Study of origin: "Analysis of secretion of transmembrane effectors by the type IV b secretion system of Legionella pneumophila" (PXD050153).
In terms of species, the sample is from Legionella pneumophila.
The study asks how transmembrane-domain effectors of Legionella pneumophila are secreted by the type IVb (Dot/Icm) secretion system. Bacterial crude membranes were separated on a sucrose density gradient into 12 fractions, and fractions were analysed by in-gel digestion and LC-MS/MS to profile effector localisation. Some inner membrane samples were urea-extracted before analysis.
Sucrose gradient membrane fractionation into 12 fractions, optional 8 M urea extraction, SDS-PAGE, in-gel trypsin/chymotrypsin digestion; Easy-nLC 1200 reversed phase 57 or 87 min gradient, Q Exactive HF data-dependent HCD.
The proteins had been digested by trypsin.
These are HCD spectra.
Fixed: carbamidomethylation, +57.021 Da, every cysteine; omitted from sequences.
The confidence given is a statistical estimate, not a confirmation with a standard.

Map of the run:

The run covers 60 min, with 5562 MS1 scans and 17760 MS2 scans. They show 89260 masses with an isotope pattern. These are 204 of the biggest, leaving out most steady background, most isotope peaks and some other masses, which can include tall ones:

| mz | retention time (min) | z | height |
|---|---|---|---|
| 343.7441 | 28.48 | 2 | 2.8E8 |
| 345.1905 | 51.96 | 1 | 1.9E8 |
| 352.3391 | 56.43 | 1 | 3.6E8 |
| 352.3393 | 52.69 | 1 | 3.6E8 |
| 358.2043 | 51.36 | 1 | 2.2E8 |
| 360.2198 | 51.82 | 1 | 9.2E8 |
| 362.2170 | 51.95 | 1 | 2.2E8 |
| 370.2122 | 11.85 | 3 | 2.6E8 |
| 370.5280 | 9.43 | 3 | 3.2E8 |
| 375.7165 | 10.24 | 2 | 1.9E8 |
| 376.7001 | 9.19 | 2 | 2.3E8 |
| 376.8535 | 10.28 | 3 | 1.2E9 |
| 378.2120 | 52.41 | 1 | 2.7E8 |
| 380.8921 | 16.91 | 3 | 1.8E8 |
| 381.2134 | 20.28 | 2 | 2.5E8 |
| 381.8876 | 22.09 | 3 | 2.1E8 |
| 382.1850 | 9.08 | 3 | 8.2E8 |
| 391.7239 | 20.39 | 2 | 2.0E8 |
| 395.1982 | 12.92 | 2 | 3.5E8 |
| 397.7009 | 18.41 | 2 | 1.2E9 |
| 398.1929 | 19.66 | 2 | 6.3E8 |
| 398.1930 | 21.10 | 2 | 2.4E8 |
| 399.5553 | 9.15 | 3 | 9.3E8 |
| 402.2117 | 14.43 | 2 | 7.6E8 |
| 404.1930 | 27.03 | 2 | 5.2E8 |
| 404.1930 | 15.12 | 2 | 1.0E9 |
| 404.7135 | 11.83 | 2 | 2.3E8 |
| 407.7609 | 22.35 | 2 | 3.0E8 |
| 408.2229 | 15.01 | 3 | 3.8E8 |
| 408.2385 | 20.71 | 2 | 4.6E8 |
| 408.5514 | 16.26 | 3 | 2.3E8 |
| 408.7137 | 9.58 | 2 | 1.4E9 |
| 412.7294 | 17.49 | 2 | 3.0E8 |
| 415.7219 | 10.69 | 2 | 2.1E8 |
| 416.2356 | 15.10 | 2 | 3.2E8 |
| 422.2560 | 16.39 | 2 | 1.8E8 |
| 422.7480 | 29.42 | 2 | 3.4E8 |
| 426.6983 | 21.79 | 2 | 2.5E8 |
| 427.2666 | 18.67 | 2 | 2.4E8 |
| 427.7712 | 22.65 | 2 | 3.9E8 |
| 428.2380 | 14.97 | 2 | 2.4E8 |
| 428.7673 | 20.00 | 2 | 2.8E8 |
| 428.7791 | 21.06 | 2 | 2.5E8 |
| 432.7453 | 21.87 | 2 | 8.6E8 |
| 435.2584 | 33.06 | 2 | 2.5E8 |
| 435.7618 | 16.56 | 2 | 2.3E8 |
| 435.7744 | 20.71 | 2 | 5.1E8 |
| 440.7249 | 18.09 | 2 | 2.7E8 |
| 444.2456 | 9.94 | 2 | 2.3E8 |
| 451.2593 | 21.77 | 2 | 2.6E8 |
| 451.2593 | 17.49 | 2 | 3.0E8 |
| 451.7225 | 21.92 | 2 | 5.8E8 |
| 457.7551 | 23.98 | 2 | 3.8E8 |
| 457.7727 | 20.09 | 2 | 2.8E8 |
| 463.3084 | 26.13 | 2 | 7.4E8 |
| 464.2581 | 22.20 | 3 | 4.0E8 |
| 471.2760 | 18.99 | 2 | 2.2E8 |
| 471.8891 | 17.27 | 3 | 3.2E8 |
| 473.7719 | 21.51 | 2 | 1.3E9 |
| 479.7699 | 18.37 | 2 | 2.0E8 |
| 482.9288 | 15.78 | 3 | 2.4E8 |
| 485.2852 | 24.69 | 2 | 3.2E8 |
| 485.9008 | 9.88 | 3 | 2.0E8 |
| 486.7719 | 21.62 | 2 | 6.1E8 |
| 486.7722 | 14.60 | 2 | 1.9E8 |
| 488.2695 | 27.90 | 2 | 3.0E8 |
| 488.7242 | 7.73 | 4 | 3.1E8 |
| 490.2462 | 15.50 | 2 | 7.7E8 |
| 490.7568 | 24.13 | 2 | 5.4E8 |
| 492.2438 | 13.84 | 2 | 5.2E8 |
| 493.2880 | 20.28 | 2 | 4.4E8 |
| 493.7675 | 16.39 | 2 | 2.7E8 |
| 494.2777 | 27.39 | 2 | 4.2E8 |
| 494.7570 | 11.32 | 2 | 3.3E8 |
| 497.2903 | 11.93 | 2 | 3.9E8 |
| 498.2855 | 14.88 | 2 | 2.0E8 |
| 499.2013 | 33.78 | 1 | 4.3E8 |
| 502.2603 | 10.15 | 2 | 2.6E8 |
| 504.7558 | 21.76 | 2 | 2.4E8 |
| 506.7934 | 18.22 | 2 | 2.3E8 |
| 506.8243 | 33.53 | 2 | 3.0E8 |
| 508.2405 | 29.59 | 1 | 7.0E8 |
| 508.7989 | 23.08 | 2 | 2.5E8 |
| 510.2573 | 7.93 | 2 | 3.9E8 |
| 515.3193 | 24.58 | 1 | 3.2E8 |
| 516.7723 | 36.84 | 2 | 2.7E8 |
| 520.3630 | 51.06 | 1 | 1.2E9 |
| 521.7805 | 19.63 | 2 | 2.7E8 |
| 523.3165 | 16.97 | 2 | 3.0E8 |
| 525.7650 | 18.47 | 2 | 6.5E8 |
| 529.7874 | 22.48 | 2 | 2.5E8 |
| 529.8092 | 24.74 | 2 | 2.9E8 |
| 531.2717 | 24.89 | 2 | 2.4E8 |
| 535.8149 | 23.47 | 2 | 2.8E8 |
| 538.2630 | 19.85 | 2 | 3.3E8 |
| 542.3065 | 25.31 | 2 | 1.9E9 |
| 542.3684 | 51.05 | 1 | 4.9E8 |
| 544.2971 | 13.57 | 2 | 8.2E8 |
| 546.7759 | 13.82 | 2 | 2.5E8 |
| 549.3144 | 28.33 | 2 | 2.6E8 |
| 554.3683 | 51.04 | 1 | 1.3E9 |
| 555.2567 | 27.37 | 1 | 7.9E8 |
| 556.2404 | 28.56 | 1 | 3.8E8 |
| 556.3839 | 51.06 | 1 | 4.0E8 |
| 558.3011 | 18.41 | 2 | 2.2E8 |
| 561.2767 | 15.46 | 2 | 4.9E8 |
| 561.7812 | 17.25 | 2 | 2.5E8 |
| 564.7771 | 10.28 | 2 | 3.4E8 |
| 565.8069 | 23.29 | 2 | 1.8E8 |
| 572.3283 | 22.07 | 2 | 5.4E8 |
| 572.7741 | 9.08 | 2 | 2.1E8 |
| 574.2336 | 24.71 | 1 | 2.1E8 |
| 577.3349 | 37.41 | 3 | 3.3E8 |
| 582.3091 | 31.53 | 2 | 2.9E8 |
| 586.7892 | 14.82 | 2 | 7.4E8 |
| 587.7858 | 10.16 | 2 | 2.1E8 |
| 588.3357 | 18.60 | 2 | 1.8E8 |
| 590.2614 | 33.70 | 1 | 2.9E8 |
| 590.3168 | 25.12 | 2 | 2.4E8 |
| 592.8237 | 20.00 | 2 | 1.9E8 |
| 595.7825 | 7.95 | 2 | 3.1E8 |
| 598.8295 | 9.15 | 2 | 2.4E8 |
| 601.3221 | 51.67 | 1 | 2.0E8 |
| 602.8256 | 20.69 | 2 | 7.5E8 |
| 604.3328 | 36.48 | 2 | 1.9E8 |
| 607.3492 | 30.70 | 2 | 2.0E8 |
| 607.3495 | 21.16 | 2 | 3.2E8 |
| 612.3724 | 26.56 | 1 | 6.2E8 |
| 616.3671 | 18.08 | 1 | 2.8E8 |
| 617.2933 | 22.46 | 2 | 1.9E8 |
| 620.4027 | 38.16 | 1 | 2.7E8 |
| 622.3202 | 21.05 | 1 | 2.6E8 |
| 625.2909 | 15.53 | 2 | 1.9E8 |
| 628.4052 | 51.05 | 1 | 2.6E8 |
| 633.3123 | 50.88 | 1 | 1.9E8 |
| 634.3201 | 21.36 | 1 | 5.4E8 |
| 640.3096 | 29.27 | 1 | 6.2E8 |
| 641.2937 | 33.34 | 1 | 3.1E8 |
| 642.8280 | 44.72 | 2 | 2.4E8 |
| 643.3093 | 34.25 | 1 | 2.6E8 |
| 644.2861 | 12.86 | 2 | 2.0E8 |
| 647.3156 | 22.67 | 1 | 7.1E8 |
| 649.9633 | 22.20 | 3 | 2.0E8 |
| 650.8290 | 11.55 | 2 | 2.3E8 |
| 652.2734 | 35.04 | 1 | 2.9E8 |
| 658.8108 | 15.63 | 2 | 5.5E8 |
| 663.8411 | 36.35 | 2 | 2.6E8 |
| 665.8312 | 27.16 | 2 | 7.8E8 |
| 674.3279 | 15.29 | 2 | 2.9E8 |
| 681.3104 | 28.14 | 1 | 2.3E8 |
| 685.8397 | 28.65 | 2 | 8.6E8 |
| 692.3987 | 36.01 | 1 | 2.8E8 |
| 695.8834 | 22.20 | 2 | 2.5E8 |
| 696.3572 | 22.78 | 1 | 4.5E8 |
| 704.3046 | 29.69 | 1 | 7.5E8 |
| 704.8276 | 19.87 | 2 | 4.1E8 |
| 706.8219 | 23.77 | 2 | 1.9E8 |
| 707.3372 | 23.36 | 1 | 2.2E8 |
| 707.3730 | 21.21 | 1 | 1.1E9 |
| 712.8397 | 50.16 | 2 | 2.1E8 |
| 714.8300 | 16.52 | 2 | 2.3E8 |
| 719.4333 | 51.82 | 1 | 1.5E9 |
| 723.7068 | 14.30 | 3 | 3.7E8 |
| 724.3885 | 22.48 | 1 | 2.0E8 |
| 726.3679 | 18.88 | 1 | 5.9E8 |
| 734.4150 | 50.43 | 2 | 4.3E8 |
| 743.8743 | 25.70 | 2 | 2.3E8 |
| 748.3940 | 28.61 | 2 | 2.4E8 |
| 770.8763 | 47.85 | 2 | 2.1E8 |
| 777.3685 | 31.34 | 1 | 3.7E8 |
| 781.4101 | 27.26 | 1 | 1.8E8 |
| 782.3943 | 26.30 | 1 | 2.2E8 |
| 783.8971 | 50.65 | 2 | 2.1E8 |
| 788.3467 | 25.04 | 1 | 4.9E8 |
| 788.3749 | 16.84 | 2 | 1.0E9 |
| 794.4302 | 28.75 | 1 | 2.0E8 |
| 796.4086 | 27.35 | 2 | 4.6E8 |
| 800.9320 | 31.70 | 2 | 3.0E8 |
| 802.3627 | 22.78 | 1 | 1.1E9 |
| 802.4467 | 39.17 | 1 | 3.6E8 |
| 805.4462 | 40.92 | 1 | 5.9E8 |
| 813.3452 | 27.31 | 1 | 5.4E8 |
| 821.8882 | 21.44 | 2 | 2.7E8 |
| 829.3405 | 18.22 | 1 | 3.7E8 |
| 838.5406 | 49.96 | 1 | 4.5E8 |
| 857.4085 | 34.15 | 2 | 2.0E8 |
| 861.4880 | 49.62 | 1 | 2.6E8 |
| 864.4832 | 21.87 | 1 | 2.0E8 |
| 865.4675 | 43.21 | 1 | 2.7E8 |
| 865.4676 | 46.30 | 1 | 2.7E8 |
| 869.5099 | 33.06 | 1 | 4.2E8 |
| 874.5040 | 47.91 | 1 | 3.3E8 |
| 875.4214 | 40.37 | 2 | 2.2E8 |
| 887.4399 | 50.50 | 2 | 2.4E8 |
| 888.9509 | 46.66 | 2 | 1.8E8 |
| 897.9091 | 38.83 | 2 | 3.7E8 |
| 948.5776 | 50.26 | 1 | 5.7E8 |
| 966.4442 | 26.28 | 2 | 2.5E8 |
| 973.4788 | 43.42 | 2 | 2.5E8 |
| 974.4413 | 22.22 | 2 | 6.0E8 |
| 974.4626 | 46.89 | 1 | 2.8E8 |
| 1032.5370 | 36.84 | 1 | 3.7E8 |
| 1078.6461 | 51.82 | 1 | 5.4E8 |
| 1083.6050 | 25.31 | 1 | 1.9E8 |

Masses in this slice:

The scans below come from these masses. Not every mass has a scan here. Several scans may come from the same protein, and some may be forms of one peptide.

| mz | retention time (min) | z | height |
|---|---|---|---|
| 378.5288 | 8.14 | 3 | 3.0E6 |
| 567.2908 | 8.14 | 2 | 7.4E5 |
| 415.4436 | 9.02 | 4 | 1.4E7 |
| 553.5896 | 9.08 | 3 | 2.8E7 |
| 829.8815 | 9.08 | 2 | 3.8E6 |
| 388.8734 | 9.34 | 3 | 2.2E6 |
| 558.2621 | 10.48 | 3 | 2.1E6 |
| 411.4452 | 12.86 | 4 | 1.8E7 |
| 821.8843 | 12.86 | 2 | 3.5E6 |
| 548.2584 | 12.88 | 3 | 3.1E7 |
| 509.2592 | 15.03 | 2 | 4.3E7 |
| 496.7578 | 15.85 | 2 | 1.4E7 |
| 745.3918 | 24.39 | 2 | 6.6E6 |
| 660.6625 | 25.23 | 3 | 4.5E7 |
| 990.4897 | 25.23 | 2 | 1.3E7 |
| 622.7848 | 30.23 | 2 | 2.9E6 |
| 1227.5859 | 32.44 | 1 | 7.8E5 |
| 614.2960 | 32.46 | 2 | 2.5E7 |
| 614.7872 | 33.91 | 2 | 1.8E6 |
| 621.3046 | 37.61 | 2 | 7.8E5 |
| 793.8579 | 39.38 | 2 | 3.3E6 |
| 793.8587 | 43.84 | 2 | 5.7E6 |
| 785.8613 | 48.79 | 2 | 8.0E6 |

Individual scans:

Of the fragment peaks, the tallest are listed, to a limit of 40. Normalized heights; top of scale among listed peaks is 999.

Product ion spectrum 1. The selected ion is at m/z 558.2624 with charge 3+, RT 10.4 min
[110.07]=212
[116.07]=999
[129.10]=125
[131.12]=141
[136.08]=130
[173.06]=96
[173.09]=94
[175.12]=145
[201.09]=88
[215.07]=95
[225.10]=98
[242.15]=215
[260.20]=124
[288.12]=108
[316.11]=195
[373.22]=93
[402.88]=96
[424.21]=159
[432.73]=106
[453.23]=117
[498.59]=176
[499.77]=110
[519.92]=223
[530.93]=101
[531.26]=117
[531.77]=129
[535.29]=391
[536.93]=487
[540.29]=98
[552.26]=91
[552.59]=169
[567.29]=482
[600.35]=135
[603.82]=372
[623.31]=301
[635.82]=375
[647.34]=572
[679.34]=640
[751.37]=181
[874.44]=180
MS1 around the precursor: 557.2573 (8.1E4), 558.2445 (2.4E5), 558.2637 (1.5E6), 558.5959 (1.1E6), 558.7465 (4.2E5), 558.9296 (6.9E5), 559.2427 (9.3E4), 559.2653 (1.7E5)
Identified fragments:
175.12 y1+
531.77 y8++
567.29 y9++
635.82 y10++
679.34 y11++
453.23 y11+++
519.92 y13+++
173.06 b2+
316.11 b3+
499.77 y8-CH4SO++
535.29 y9-CH4SO++
603.82 y10-CH4SO++
647.34 y11-CH4SO++
288.12 a3+
536.93 parent-CH4SO+++
552.26 parent-H2O+++
552.59 parent-NH3+++
110.07 immonium H
Assignment: DGE(me)SHAVIRDEM(ox)QR 40%
Protein: Succinate dehydrogenase flavoprotein subunit (sdhA, Q5ZY43), if the peptide is right

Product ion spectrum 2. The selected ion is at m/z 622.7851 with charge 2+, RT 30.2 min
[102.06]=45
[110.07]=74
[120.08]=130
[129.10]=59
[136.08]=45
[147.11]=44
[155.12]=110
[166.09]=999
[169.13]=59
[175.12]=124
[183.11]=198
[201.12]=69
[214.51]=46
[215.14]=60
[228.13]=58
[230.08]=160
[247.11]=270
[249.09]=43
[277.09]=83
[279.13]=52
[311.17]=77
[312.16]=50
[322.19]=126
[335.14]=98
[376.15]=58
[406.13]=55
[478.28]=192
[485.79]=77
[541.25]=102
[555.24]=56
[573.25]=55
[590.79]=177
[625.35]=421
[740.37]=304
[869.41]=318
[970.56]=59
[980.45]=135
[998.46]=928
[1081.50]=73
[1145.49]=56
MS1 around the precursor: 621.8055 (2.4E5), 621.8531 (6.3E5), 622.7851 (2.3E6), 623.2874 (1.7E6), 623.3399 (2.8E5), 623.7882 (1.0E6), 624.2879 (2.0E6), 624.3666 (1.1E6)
Identified fragments:
175.12 y1+
322.19 y2+
478.28 y4+
625.35 y5+
740.37 y6+
869.41 y7+
998.46 y8+
1145.49 y9+
573.25 y9++
247.11 b2+
376.15 b3+
980.45 y8-H2O+
1081.50 y9-CH4SO+
541.25 y9-CH4SO++
183.11 b2-CH4SO+
312.16 b3-CH4SO+
590.79 parent-CH4SO++
249.09 internal M(ox)Q(deam)-CO
277.09 internal M(ox)Q(deam)
406.13 internal M(ox)Q(deam)E
102.06 immonium E
120.08 immonium F
Assignment: VM(ox)Q(deam)EDFGVFR 99%
Protein: Succinate dehydrogenase flavoprotein subunit (sdhA, Q5ZY43)

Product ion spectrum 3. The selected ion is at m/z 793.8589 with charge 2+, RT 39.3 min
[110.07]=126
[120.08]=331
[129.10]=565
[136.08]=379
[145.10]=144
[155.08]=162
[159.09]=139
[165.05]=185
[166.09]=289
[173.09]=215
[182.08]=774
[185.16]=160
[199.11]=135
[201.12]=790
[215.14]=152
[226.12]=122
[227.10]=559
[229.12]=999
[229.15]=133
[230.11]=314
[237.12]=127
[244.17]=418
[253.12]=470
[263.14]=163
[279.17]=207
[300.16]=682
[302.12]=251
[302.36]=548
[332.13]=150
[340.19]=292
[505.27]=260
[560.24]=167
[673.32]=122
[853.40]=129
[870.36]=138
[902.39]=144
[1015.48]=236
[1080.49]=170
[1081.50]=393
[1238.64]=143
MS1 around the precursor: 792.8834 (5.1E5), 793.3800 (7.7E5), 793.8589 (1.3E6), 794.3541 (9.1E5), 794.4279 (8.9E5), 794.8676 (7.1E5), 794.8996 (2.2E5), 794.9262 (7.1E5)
Identified fragments:
182.08 y1+
253.12 y2+
229.12 b2+
300.16 b3+
560.24 b5+
673.32 b6+
902.39 b8+
1015.48 b9+
201.12 a2+
145.10 internal AT-CO
155.08 internal AT-H2O
173.09 internal AT
332.13 internal EAM
136.08 immonium Y
Assignment: VEAMELDNLM(ox)ATAY 99%
Protein: Succinate dehydrogenase flavoprotein subunit (sdhA, Q5ZY43)

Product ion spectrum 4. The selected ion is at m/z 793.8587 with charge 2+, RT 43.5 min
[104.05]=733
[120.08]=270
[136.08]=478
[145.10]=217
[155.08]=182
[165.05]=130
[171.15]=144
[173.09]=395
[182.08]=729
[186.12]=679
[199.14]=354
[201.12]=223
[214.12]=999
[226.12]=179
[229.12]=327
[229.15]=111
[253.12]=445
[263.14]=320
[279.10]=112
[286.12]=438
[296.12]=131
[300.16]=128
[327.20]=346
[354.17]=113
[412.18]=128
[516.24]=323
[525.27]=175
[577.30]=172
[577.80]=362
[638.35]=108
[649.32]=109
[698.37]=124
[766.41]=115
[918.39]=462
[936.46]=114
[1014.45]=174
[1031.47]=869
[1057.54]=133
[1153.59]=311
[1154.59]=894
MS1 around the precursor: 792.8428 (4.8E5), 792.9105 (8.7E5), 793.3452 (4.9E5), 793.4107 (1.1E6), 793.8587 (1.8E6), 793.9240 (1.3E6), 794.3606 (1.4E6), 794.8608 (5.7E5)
Same precursor as scan 3, but 4 min later. A modification may sit on another residue here, which would move the fragments between the two sites. The peaks in common include that scan's b2+, b3+, y1+ and y2+.
Identified fragments:
182.08 y1+
253.12 y2+
354.17 y3+
229.12 b2+
300.16 b3+
918.39 b8+
1031.47 b9+
1014.45 b9-NH3+
201.12 a2+
104.05 immonium M
136.08 immonium Y
Assignment: VEAM(ox)ELDNLMATAY 99%
Protein: Succinate dehydrogenase flavoprotein subunit (sdhA, Q5ZY43)

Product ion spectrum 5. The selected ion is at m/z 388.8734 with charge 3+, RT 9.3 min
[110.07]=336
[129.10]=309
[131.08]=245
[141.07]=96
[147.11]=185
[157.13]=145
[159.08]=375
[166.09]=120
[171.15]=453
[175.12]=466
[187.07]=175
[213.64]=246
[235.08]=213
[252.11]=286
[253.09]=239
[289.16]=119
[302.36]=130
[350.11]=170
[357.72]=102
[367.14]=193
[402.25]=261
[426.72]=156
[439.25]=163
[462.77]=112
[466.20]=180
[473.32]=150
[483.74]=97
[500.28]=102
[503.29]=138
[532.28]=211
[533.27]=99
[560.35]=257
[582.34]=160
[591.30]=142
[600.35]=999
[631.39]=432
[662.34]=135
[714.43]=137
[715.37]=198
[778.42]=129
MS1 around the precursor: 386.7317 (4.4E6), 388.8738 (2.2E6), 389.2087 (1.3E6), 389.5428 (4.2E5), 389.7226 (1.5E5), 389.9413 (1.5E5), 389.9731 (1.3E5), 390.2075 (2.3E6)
Identified fragments:
175.12 y1+
473.32 y4+
560.35 y5+
631.39 y6+
778.42 y7+
439.25 y8++
532.28 y10++
159.08 b2+
714.43 y7-CH4SO+
500.28 y10-CH4SO++
141.07 b2-H2O+
131.08 a2+
Assignment: TGEVM(ox)ASGLKR 99%
Protein: Succinate dehydrogenase flavoprotein subunit (sdhA, Q5ZY43)

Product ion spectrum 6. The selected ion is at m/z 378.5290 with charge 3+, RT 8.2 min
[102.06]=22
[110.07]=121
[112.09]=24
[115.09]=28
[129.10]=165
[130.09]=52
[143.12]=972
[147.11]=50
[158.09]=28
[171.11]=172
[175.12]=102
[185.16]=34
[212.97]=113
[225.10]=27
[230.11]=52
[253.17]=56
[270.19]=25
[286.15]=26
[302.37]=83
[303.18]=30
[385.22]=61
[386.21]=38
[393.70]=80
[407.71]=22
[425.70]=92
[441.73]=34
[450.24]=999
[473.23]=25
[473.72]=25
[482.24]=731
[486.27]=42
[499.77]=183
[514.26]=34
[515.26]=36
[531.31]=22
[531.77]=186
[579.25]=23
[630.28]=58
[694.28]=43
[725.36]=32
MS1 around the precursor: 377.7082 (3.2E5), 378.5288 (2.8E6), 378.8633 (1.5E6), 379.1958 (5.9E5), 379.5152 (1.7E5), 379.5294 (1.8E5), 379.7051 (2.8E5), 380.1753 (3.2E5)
Identified fragments:
175.12 y1+
303.18 y2+
579.25 y4+
694.28 y5+
425.70 y6++
482.24 y7++
531.77 y8++
171.11 b2+
158.09 y1-NH3+
286.15 y2-NH3+
386.21 y3-CH4SO+
515.26 y4-CH4SO+
630.28 y5-CH4SO+
393.70 y6-CH4SO++
450.24 y7-CH4SO++
473.23 y7-H2O++
473.72 y7-NH3++
499.77 y8-CH4SO++
143.12 a2+
270.19 internal IR
385.22 internal IRD
514.26 internal IRDE
102.06 immonium E
112.09 immonium R-NH3
Assignment: AVIRDEM(ox)QR 99%
Protein: Succinate dehydrogenase flavoprotein subunit (sdhA, Q5ZY43)

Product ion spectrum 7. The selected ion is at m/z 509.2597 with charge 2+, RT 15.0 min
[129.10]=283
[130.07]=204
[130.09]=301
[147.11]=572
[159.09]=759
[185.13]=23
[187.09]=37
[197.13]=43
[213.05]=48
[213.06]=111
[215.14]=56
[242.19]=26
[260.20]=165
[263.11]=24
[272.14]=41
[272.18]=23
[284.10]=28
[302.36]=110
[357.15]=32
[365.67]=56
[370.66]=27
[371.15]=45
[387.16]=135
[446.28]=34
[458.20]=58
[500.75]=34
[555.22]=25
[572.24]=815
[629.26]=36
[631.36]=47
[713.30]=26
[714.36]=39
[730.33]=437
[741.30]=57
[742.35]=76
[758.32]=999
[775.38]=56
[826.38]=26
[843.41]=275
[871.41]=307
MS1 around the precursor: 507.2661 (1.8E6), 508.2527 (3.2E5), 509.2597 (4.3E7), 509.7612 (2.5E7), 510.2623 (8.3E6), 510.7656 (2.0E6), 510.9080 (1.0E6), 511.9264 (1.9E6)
Identified fragments:
147.11 y1+
260.20 y2+
446.28 y3+
631.36 y5+
272.14 b2+
387.16 b3+
458.20 b4+
572.24 b5+
758.32 b6+
871.41 b7+
129.10 y1-H2O+
130.09 y1-NH3+
242.19 y2-H2O+
555.22 b5-NH3+
741.30 b6-NH3+
370.66 b6-H2O++
371.15 b6-NH3++
730.33 a6+
843.41 a7+
500.75 parent-NH3++
159.09 immonium W
Assignment: RDDANWIK 99%
Protein: Succinate dehydrogenase flavoprotein subunit (sdhA, Q5ZY43)

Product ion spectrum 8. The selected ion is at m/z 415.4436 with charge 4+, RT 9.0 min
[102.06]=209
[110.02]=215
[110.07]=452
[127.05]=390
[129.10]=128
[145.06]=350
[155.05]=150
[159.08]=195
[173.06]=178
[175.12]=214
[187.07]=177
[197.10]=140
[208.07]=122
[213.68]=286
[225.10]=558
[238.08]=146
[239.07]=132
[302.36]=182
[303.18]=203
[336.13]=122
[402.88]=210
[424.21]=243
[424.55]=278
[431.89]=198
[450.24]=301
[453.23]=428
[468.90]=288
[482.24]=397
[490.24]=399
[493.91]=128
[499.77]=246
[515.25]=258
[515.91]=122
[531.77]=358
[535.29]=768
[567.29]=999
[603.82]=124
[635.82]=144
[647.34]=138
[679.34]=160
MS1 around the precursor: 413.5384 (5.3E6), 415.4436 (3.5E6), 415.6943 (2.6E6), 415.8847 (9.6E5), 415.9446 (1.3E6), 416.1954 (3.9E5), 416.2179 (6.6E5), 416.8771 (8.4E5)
Compared with scan 6, the neutral mass is about 525.18 Da heavier. The peaks in common include that scan's y1+, y2+, y7++ and y8++.
Identified fragments:
175.12 y1+
303.18 y2+
482.24 y7++
531.77 y8++
567.29 y9++
635.82 y10++
424.21 y10+++
679.34 y11++
453.23 y11+++
515.25 y13+++
173.06 b2+
450.24 y7-CH4SO++
499.77 y8-CH4SO++
535.29 y9-CH4SO++
603.82 y10-CH4SO++
647.34 y11-CH4SO++
155.05 b2-H2O+
145.06 a2+
159.08 internal GE-CO
187.07 internal GE
197.10 internal SH-CO
225.10 internal SH
102.06 immonium E
110.07 immonium H
424.55 y10+++ isotope
Assignment: DGESHAVIRDEM(ox)QR 99%
Protein: Succinate dehydrogenase flavoprotein subunit (sdhA, Q5ZY43)

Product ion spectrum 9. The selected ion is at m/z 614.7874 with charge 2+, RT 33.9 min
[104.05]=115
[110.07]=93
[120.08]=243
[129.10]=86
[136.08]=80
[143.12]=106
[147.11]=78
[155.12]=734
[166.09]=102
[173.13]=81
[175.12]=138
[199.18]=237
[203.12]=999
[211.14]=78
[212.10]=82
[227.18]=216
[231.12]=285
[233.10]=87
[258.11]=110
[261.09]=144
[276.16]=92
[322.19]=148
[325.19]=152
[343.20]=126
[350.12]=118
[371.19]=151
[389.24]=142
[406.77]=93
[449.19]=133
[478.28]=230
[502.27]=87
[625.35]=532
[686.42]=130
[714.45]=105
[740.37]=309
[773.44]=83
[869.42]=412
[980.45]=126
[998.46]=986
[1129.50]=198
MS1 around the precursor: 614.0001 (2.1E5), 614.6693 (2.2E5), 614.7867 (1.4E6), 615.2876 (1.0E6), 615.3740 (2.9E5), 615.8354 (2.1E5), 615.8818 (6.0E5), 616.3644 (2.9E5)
Relative to scan 2, the neutral mass is about 16.00 Da lighter. Recurring here: scan 2's y1+, y2+, y4+, y5+, y6+, y7+ and y8+. Moved by the same mass: that scan's b2+ to 231.12, y9+ to 1129.50.
Identified fragments:
175.12 y1+
322.19 y2+
478.28 y4+
625.35 y5+
740.37 y6+
869.42 y7+
998.46 y8+
1129.50 y9+
231.12 b2+
980.45 y8-H2O+
203.12 a2+
233.10 internal MQ(deam)-CO
261.09 internal MQ(deam)
104.05 immonium M
120.08 immonium F
Assignment: VMQ(deam)EDFGVFR 99%
Protein: Succinate dehydrogenase flavoprotein subunit (sdhA, Q5ZY43)

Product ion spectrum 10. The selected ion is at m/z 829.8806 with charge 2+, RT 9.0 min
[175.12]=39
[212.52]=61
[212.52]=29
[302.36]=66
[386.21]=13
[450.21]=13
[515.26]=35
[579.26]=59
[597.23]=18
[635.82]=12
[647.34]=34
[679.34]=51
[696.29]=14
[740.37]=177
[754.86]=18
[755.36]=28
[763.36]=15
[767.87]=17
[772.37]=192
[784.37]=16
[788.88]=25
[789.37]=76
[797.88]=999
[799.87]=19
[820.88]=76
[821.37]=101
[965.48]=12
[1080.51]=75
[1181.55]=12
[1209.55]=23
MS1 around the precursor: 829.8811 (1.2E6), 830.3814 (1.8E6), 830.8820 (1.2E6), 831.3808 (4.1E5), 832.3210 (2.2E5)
Same neutral mass as scan 8, in a different charge state and at about the same time. Shared peaks include that scan's y1+, y10++ and y11++.
Identified fragments:
175.12 y1+
450.21 y3+
579.26 y4+
635.82 y10++
679.34 y11++
772.37 y13++
597.23 b6+
696.29 b7+
965.48 b9+
1080.51 b10+
1209.55 b11+
386.21 y3-CH4SO+
515.26 y4-CH4SO+
647.34 y11-CH4SO++
740.37 y13-CH4SO++
763.36 y13-H2O++
1181.55 a11+
797.88 parent-CH4SO++
820.88 parent-H2O++
821.37 parent-NH3++
Assignment: DGESHAVIRDEM(ox)QR 99%
Protein: Succinate dehydrogenase flavoprotein subunit (sdhA, Q5ZY43)

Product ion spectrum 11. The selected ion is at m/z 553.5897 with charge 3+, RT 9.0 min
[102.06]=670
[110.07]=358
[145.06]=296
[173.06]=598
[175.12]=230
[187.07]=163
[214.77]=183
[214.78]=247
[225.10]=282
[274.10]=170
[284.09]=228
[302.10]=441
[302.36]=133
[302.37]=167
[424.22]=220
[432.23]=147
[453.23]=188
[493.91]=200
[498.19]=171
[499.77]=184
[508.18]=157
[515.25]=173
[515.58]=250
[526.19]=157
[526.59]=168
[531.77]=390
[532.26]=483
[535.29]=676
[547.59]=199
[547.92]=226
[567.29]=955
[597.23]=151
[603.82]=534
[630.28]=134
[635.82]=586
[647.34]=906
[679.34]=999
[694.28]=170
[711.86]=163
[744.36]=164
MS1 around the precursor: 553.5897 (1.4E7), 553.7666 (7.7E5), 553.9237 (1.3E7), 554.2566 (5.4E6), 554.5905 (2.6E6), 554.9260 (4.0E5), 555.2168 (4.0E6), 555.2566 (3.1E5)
The same neutral mass as scan 10, in a different charge state and at about the same time. Shared peaks include scan 10's b6+, y1+, y10++ and y11++.
Identified fragments:
175.12 y1+
694.28 y5+
531.77 y8++
567.29 y9++
635.82 y10++
679.34 y11++
453.23 y11+++
515.25 y13+++
173.06 b2+
302.10 b3+
526.19 b5+
597.23 b6+
630.28 y5-CH4SO+
499.77 y8-CH4SO++
535.29 y9-CH4SO++
603.82 y10-CH4SO++
647.34 y11-CH4SO++
284.09 b3-H2O+
508.18 b5-H2O+
145.06 a2+
274.10 a3+
498.19 a5+
532.26 parent-CH4SO+++
547.59 parent-H2O+++
187.07 internal GE
225.10 internal SH
102.06 immonium E
110.07 immonium H
515.58 y13+++ isotope
547.92 parent-H2O+++ isotope
Assignment: DGESHAVIRDEM(ox)QR 99%
Protein: Succinate dehydrogenase flavoprotein subunit (sdhA, Q5ZY43)

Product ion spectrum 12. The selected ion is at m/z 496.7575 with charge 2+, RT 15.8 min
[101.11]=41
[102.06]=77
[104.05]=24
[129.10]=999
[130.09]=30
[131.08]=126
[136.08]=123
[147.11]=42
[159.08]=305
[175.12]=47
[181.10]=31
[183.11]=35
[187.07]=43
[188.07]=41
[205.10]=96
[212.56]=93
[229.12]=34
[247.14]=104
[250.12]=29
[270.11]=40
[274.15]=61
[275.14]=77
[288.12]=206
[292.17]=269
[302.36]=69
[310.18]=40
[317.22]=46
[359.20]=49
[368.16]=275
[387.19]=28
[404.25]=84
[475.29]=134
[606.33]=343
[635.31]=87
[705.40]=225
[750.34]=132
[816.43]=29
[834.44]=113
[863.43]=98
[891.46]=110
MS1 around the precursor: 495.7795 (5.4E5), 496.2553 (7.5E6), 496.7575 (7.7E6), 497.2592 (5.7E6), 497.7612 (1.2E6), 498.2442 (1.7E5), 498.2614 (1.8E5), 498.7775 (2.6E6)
Identified fragments:
147.11 y1+
317.22 y3+
404.25 y4+
475.29 y5+
606.33 y6+
705.40 y7+
834.44 y8+
891.46 y9+
159.08 b2+
288.12 b3+
387.19 b4+
129.10 y1-H2O+
130.09 y1-NH3+
816.43 y8-H2O+
270.11 b3-H2O+
131.08 a2+
101.11 immonium K
102.06 immonium E
104.05 immonium M
Assignment: TGEVMASGLK 99%
Protein: Succinate dehydrogenase flavoprotein subunit (sdhA, Q5ZY43)

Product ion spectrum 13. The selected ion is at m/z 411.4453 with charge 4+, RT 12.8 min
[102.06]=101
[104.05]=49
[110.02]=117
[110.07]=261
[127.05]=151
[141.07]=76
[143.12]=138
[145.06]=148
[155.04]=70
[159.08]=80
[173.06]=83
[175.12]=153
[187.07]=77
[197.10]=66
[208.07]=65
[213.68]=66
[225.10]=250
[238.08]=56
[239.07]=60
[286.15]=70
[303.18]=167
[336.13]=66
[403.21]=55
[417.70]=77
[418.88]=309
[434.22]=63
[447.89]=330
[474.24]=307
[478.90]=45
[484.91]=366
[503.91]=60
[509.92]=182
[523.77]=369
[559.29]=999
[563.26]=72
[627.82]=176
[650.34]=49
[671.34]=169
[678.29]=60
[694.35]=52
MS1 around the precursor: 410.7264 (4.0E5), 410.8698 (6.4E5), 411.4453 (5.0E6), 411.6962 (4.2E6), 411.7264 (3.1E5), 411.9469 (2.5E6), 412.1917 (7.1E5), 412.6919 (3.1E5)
Relative to scan 8, this peptide measures about 15.99 Da lighter. Recurring here: that scan's b2+, y1+ and y2+. Moved by the same mass, divided by the ion's charge: that scan's y7++ to 474.24, y8++ to 523.77, y9++ to 559.29, y10++ to 627.82, y10+++ to 418.88.
Identified fragments:
175.12 y1+
303.18 y2+
434.22 y3+
563.26 y4+
678.29 y5+
417.70 y6++
474.24 y7++
523.77 y8++
559.29 y9++
627.82 y10++
418.88 y10+++
671.34 y11++
447.89 y11+++
509.92 y13+++
173.06 b2+
286.15 y2-NH3+
155.04 b2-H2O+
145.06 a2+
159.08 internal GE-CO
187.07 internal GE
197.10 internal SH-CO
225.10 internal SH
102.06 immonium E
104.05 immonium M
110.07 immonium H
Assignment: DGESHAVIRDEMQR 99%
Protein: Succinate dehydrogenase flavoprotein subunit (sdhA, Q5ZY43)

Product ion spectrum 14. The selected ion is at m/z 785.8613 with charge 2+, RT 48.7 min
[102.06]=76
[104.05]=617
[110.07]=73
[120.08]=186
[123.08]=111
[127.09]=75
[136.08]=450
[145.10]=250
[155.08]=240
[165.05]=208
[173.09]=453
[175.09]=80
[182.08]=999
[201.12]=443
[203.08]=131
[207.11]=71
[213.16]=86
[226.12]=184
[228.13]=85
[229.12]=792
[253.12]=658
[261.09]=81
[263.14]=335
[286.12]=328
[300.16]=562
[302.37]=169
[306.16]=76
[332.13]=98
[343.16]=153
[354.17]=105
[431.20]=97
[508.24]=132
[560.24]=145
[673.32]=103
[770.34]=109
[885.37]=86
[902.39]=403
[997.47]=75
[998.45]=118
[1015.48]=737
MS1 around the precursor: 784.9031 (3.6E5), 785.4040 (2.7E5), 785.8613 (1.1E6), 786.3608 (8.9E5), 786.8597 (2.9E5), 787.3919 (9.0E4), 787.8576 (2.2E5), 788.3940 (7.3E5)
Compared with scan 4, this peptide measures about 15.99 Da lighter. The peaks in common include scan 4's b2+, b3+, y1+, y2+ and y3+. Moved by the same mass: that scan's b8+ to 902.39, b9+ to 1015.48.
Identified fragments:
182.08 y1+
253.12 y2+
354.17 y3+
229.12 b2+
300.16 b3+
431.20 b4+
560.24 b5+
673.32 b6+
902.39 b8+
1015.48 b9+
770.34 b7-H2O+
885.37 b8-NH3+
997.47 b9-H2O+
998.45 b9-NH3+
201.12 a2+
145.10 internal AT-CO
155.08 internal AT-H2O
173.09 internal AT
175.09 internal AM-CO
203.08 internal AM
228.13 internal NL
261.09 internal ME
332.13 internal EAM
343.16 internal LDN
102.06 immonium E
104.05 immonium M
136.08 immonium Y
Assignment: VEAMELDNLMATAY 99%
Protein: Succinate dehydrogenase flavoprotein subunit (sdhA, Q5ZY43)

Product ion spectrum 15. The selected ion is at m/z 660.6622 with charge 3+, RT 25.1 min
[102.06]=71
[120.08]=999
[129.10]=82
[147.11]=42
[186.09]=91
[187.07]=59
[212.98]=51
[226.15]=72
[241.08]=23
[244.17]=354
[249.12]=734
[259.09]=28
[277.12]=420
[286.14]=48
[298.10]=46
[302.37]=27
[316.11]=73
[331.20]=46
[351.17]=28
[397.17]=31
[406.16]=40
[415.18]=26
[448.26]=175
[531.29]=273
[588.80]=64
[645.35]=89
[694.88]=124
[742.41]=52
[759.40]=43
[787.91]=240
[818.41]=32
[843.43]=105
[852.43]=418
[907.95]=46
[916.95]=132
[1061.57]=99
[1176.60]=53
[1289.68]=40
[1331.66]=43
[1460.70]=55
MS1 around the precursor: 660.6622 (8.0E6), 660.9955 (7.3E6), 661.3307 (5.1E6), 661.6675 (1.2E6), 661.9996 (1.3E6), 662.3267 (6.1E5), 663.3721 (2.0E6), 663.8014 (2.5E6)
Identified fragments:
147.11 y1+
244.17 y2+
331.20 y3+
742.41 y7+
1061.57 y9+
531.29 y9++
1176.60 y10+
588.80 y10++
1289.68 y11+
694.88 y12++
759.40 y13++
787.91 y14++
852.43 y15++
916.95 y16++
277.12 b2+
406.16 b3+
129.10 y1-H2O+
226.15 y2-H2O+
843.43 y15-H2O++
907.95 y16-H2O++
249.12 a2+
187.07 internal EG
241.08 internal EE-H2O
259.09 internal EE
286.14 internal GEV
298.10 internal EEG-H2O
316.11 internal EEG
415.18 internal EGEV
102.06 immonium E
120.08 immonium F
Assignment: FEEGEVIDYRPVNTSPK 99%
Protein: Succinate dehydrogenase flavoprotein subunit (sdhA, Q5ZY43)

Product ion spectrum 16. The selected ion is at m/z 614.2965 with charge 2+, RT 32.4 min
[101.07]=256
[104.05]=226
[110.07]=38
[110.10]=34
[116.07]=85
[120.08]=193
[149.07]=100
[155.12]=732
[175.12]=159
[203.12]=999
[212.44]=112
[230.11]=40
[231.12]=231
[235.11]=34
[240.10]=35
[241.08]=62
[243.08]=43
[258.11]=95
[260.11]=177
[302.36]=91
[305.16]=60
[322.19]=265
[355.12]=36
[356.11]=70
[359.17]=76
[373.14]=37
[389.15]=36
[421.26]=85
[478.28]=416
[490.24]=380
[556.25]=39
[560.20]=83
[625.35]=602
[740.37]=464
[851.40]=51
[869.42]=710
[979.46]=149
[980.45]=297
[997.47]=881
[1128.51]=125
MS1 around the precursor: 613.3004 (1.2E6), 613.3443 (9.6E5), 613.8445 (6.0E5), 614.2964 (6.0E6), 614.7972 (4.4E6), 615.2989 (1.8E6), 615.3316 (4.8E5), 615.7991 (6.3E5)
Relative to scan 9, this peptide measures about 0.98 Da lighter. Recurring here: that scan's b2+, y1+, y2+, y4+, y5+, y6+ and y7+. Shifted by that mass: that scan's y8+ to 997.47, y9+ to 1128.51.
Identified fragments:
175.12 y1+
322.19 y2+
421.26 y3+
478.28 y4+
625.35 y5+
740.37 y6+
869.42 y7+
997.47 y8+
1128.51 y9+
231.12 b2+
359.17 b3+
305.16 y2-NH3+
851.40 y7-H2O+
979.46 y8-H2O+
980.45 y8-NH3+
490.24 y8-H2O++
556.25 y9-NH3++
203.12 a2+
230.11 internal QE-CO
240.10 internal QE-H2O
258.11 internal QE
260.11 internal MQ
355.12 internal QED-H2O
373.14 internal QED
389.15 internal MQE
101.07 immonium Q
104.05 immonium M
120.08 immonium F
Assignment: VMQEDFGVFR 99%
Protein: Succinate dehydrogenase flavoprotein subunit (sdhA, Q5ZY43)

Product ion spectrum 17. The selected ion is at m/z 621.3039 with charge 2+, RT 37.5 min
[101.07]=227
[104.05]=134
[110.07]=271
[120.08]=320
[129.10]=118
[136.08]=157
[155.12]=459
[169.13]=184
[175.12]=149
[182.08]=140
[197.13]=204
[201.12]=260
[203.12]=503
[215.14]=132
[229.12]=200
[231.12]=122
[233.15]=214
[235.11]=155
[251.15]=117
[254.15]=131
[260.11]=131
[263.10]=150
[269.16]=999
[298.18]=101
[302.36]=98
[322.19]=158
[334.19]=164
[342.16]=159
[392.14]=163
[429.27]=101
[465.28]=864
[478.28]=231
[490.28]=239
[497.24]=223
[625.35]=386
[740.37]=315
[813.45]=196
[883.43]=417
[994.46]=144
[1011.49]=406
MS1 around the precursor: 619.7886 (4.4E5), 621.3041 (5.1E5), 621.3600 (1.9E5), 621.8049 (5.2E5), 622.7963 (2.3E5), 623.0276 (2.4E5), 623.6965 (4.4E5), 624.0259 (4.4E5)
Compared with scan 16, the neutral mass is about 14.01 Da heavier. Shared peaks include scan 16's b2+, y1+, y2+, y4+, y5+ and y6+. Shifted by that mass: scan 16's y7+ to 883.43, y8+ to 1011.49.
Identified fragments:
175.12 y1+
322.19 y2+
478.28 y4+
625.35 y5+
740.37 y6+
883.43 y7+
1011.49 y8+
231.12 b2+
994.46 y8-NH3+
497.24 y8-H2O++
203.12 a2+
101.07 immonium Q
104.05 immonium M
120.08 immonium F
Assignment: VMQE(me)DFGVFR 90%
Protein: Succinate dehydrogenase flavoprotein subunit (sdhA, Q5ZY43)

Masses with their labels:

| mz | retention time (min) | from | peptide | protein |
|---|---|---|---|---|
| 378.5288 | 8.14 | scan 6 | AVIRDEM(ox)QR | sdhA |
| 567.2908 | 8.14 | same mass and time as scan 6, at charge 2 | AVIRDEM(ox)QR | sdhA |
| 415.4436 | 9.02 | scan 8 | DGESHAVIRDEM(ox)QR | sdhA |
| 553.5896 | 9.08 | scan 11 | DGESHAVIRDEM(ox)QR | sdhA |
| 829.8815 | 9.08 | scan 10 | DGESHAVIRDEM(ox)QR | sdhA |
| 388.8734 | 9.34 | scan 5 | TGEVM(ox)ASGLKR | sdhA |
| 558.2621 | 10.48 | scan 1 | DGE(me)SHAVIRDEM(ox)QR (only a guess) | sdhA, if the peptide is right |
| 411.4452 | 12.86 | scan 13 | DGESHAVIRDEMQR | sdhA |
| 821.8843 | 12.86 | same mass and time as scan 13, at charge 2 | DGESHAVIRDEMQR | sdhA |
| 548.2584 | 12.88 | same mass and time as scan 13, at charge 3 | DGESHAVIRDEMQR | sdhA |
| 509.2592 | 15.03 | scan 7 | RDDANWIK | sdhA |
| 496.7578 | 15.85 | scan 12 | TGEVMASGLK | sdhA |
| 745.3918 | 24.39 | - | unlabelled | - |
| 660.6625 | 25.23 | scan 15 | FEEGEVIDYRPVNTSPK | sdhA |
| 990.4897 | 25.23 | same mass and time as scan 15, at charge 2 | FEEGEVIDYRPVNTSPK | sdhA |
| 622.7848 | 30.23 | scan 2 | VM(ox)Q(deam)EDFGVFR | sdhA |
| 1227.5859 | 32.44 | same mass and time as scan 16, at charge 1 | VMQEDFGVFR | sdhA |
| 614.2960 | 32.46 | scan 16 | VMQEDFGVFR | sdhA |
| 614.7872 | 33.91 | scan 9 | VMQ(deam)EDFGVFR | sdhA |
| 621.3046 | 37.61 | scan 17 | VMQE(me)DFGVFR | sdhA |
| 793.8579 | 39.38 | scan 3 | VEAMELDNLM(ox)ATAY | sdhA |
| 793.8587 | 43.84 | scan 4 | VEAM(ox)ELDNLMATAY | sdhA |
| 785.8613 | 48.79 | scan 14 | VEAMELDNLMATAY | sdhA |

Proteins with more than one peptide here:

- Scans 2, 3, 4, 5, 6, 7, 8, 9, 10, 11, 12, 13, 14, 15, 16 and 17: 8 peptides of Succinate dehydrogenase flavoprotein subunit (sdhA, Q5ZY43). These scans cover residues 453-487, 512-525, 549-556 and 561-577 of its 589 residues. Scan 1 may belong here too.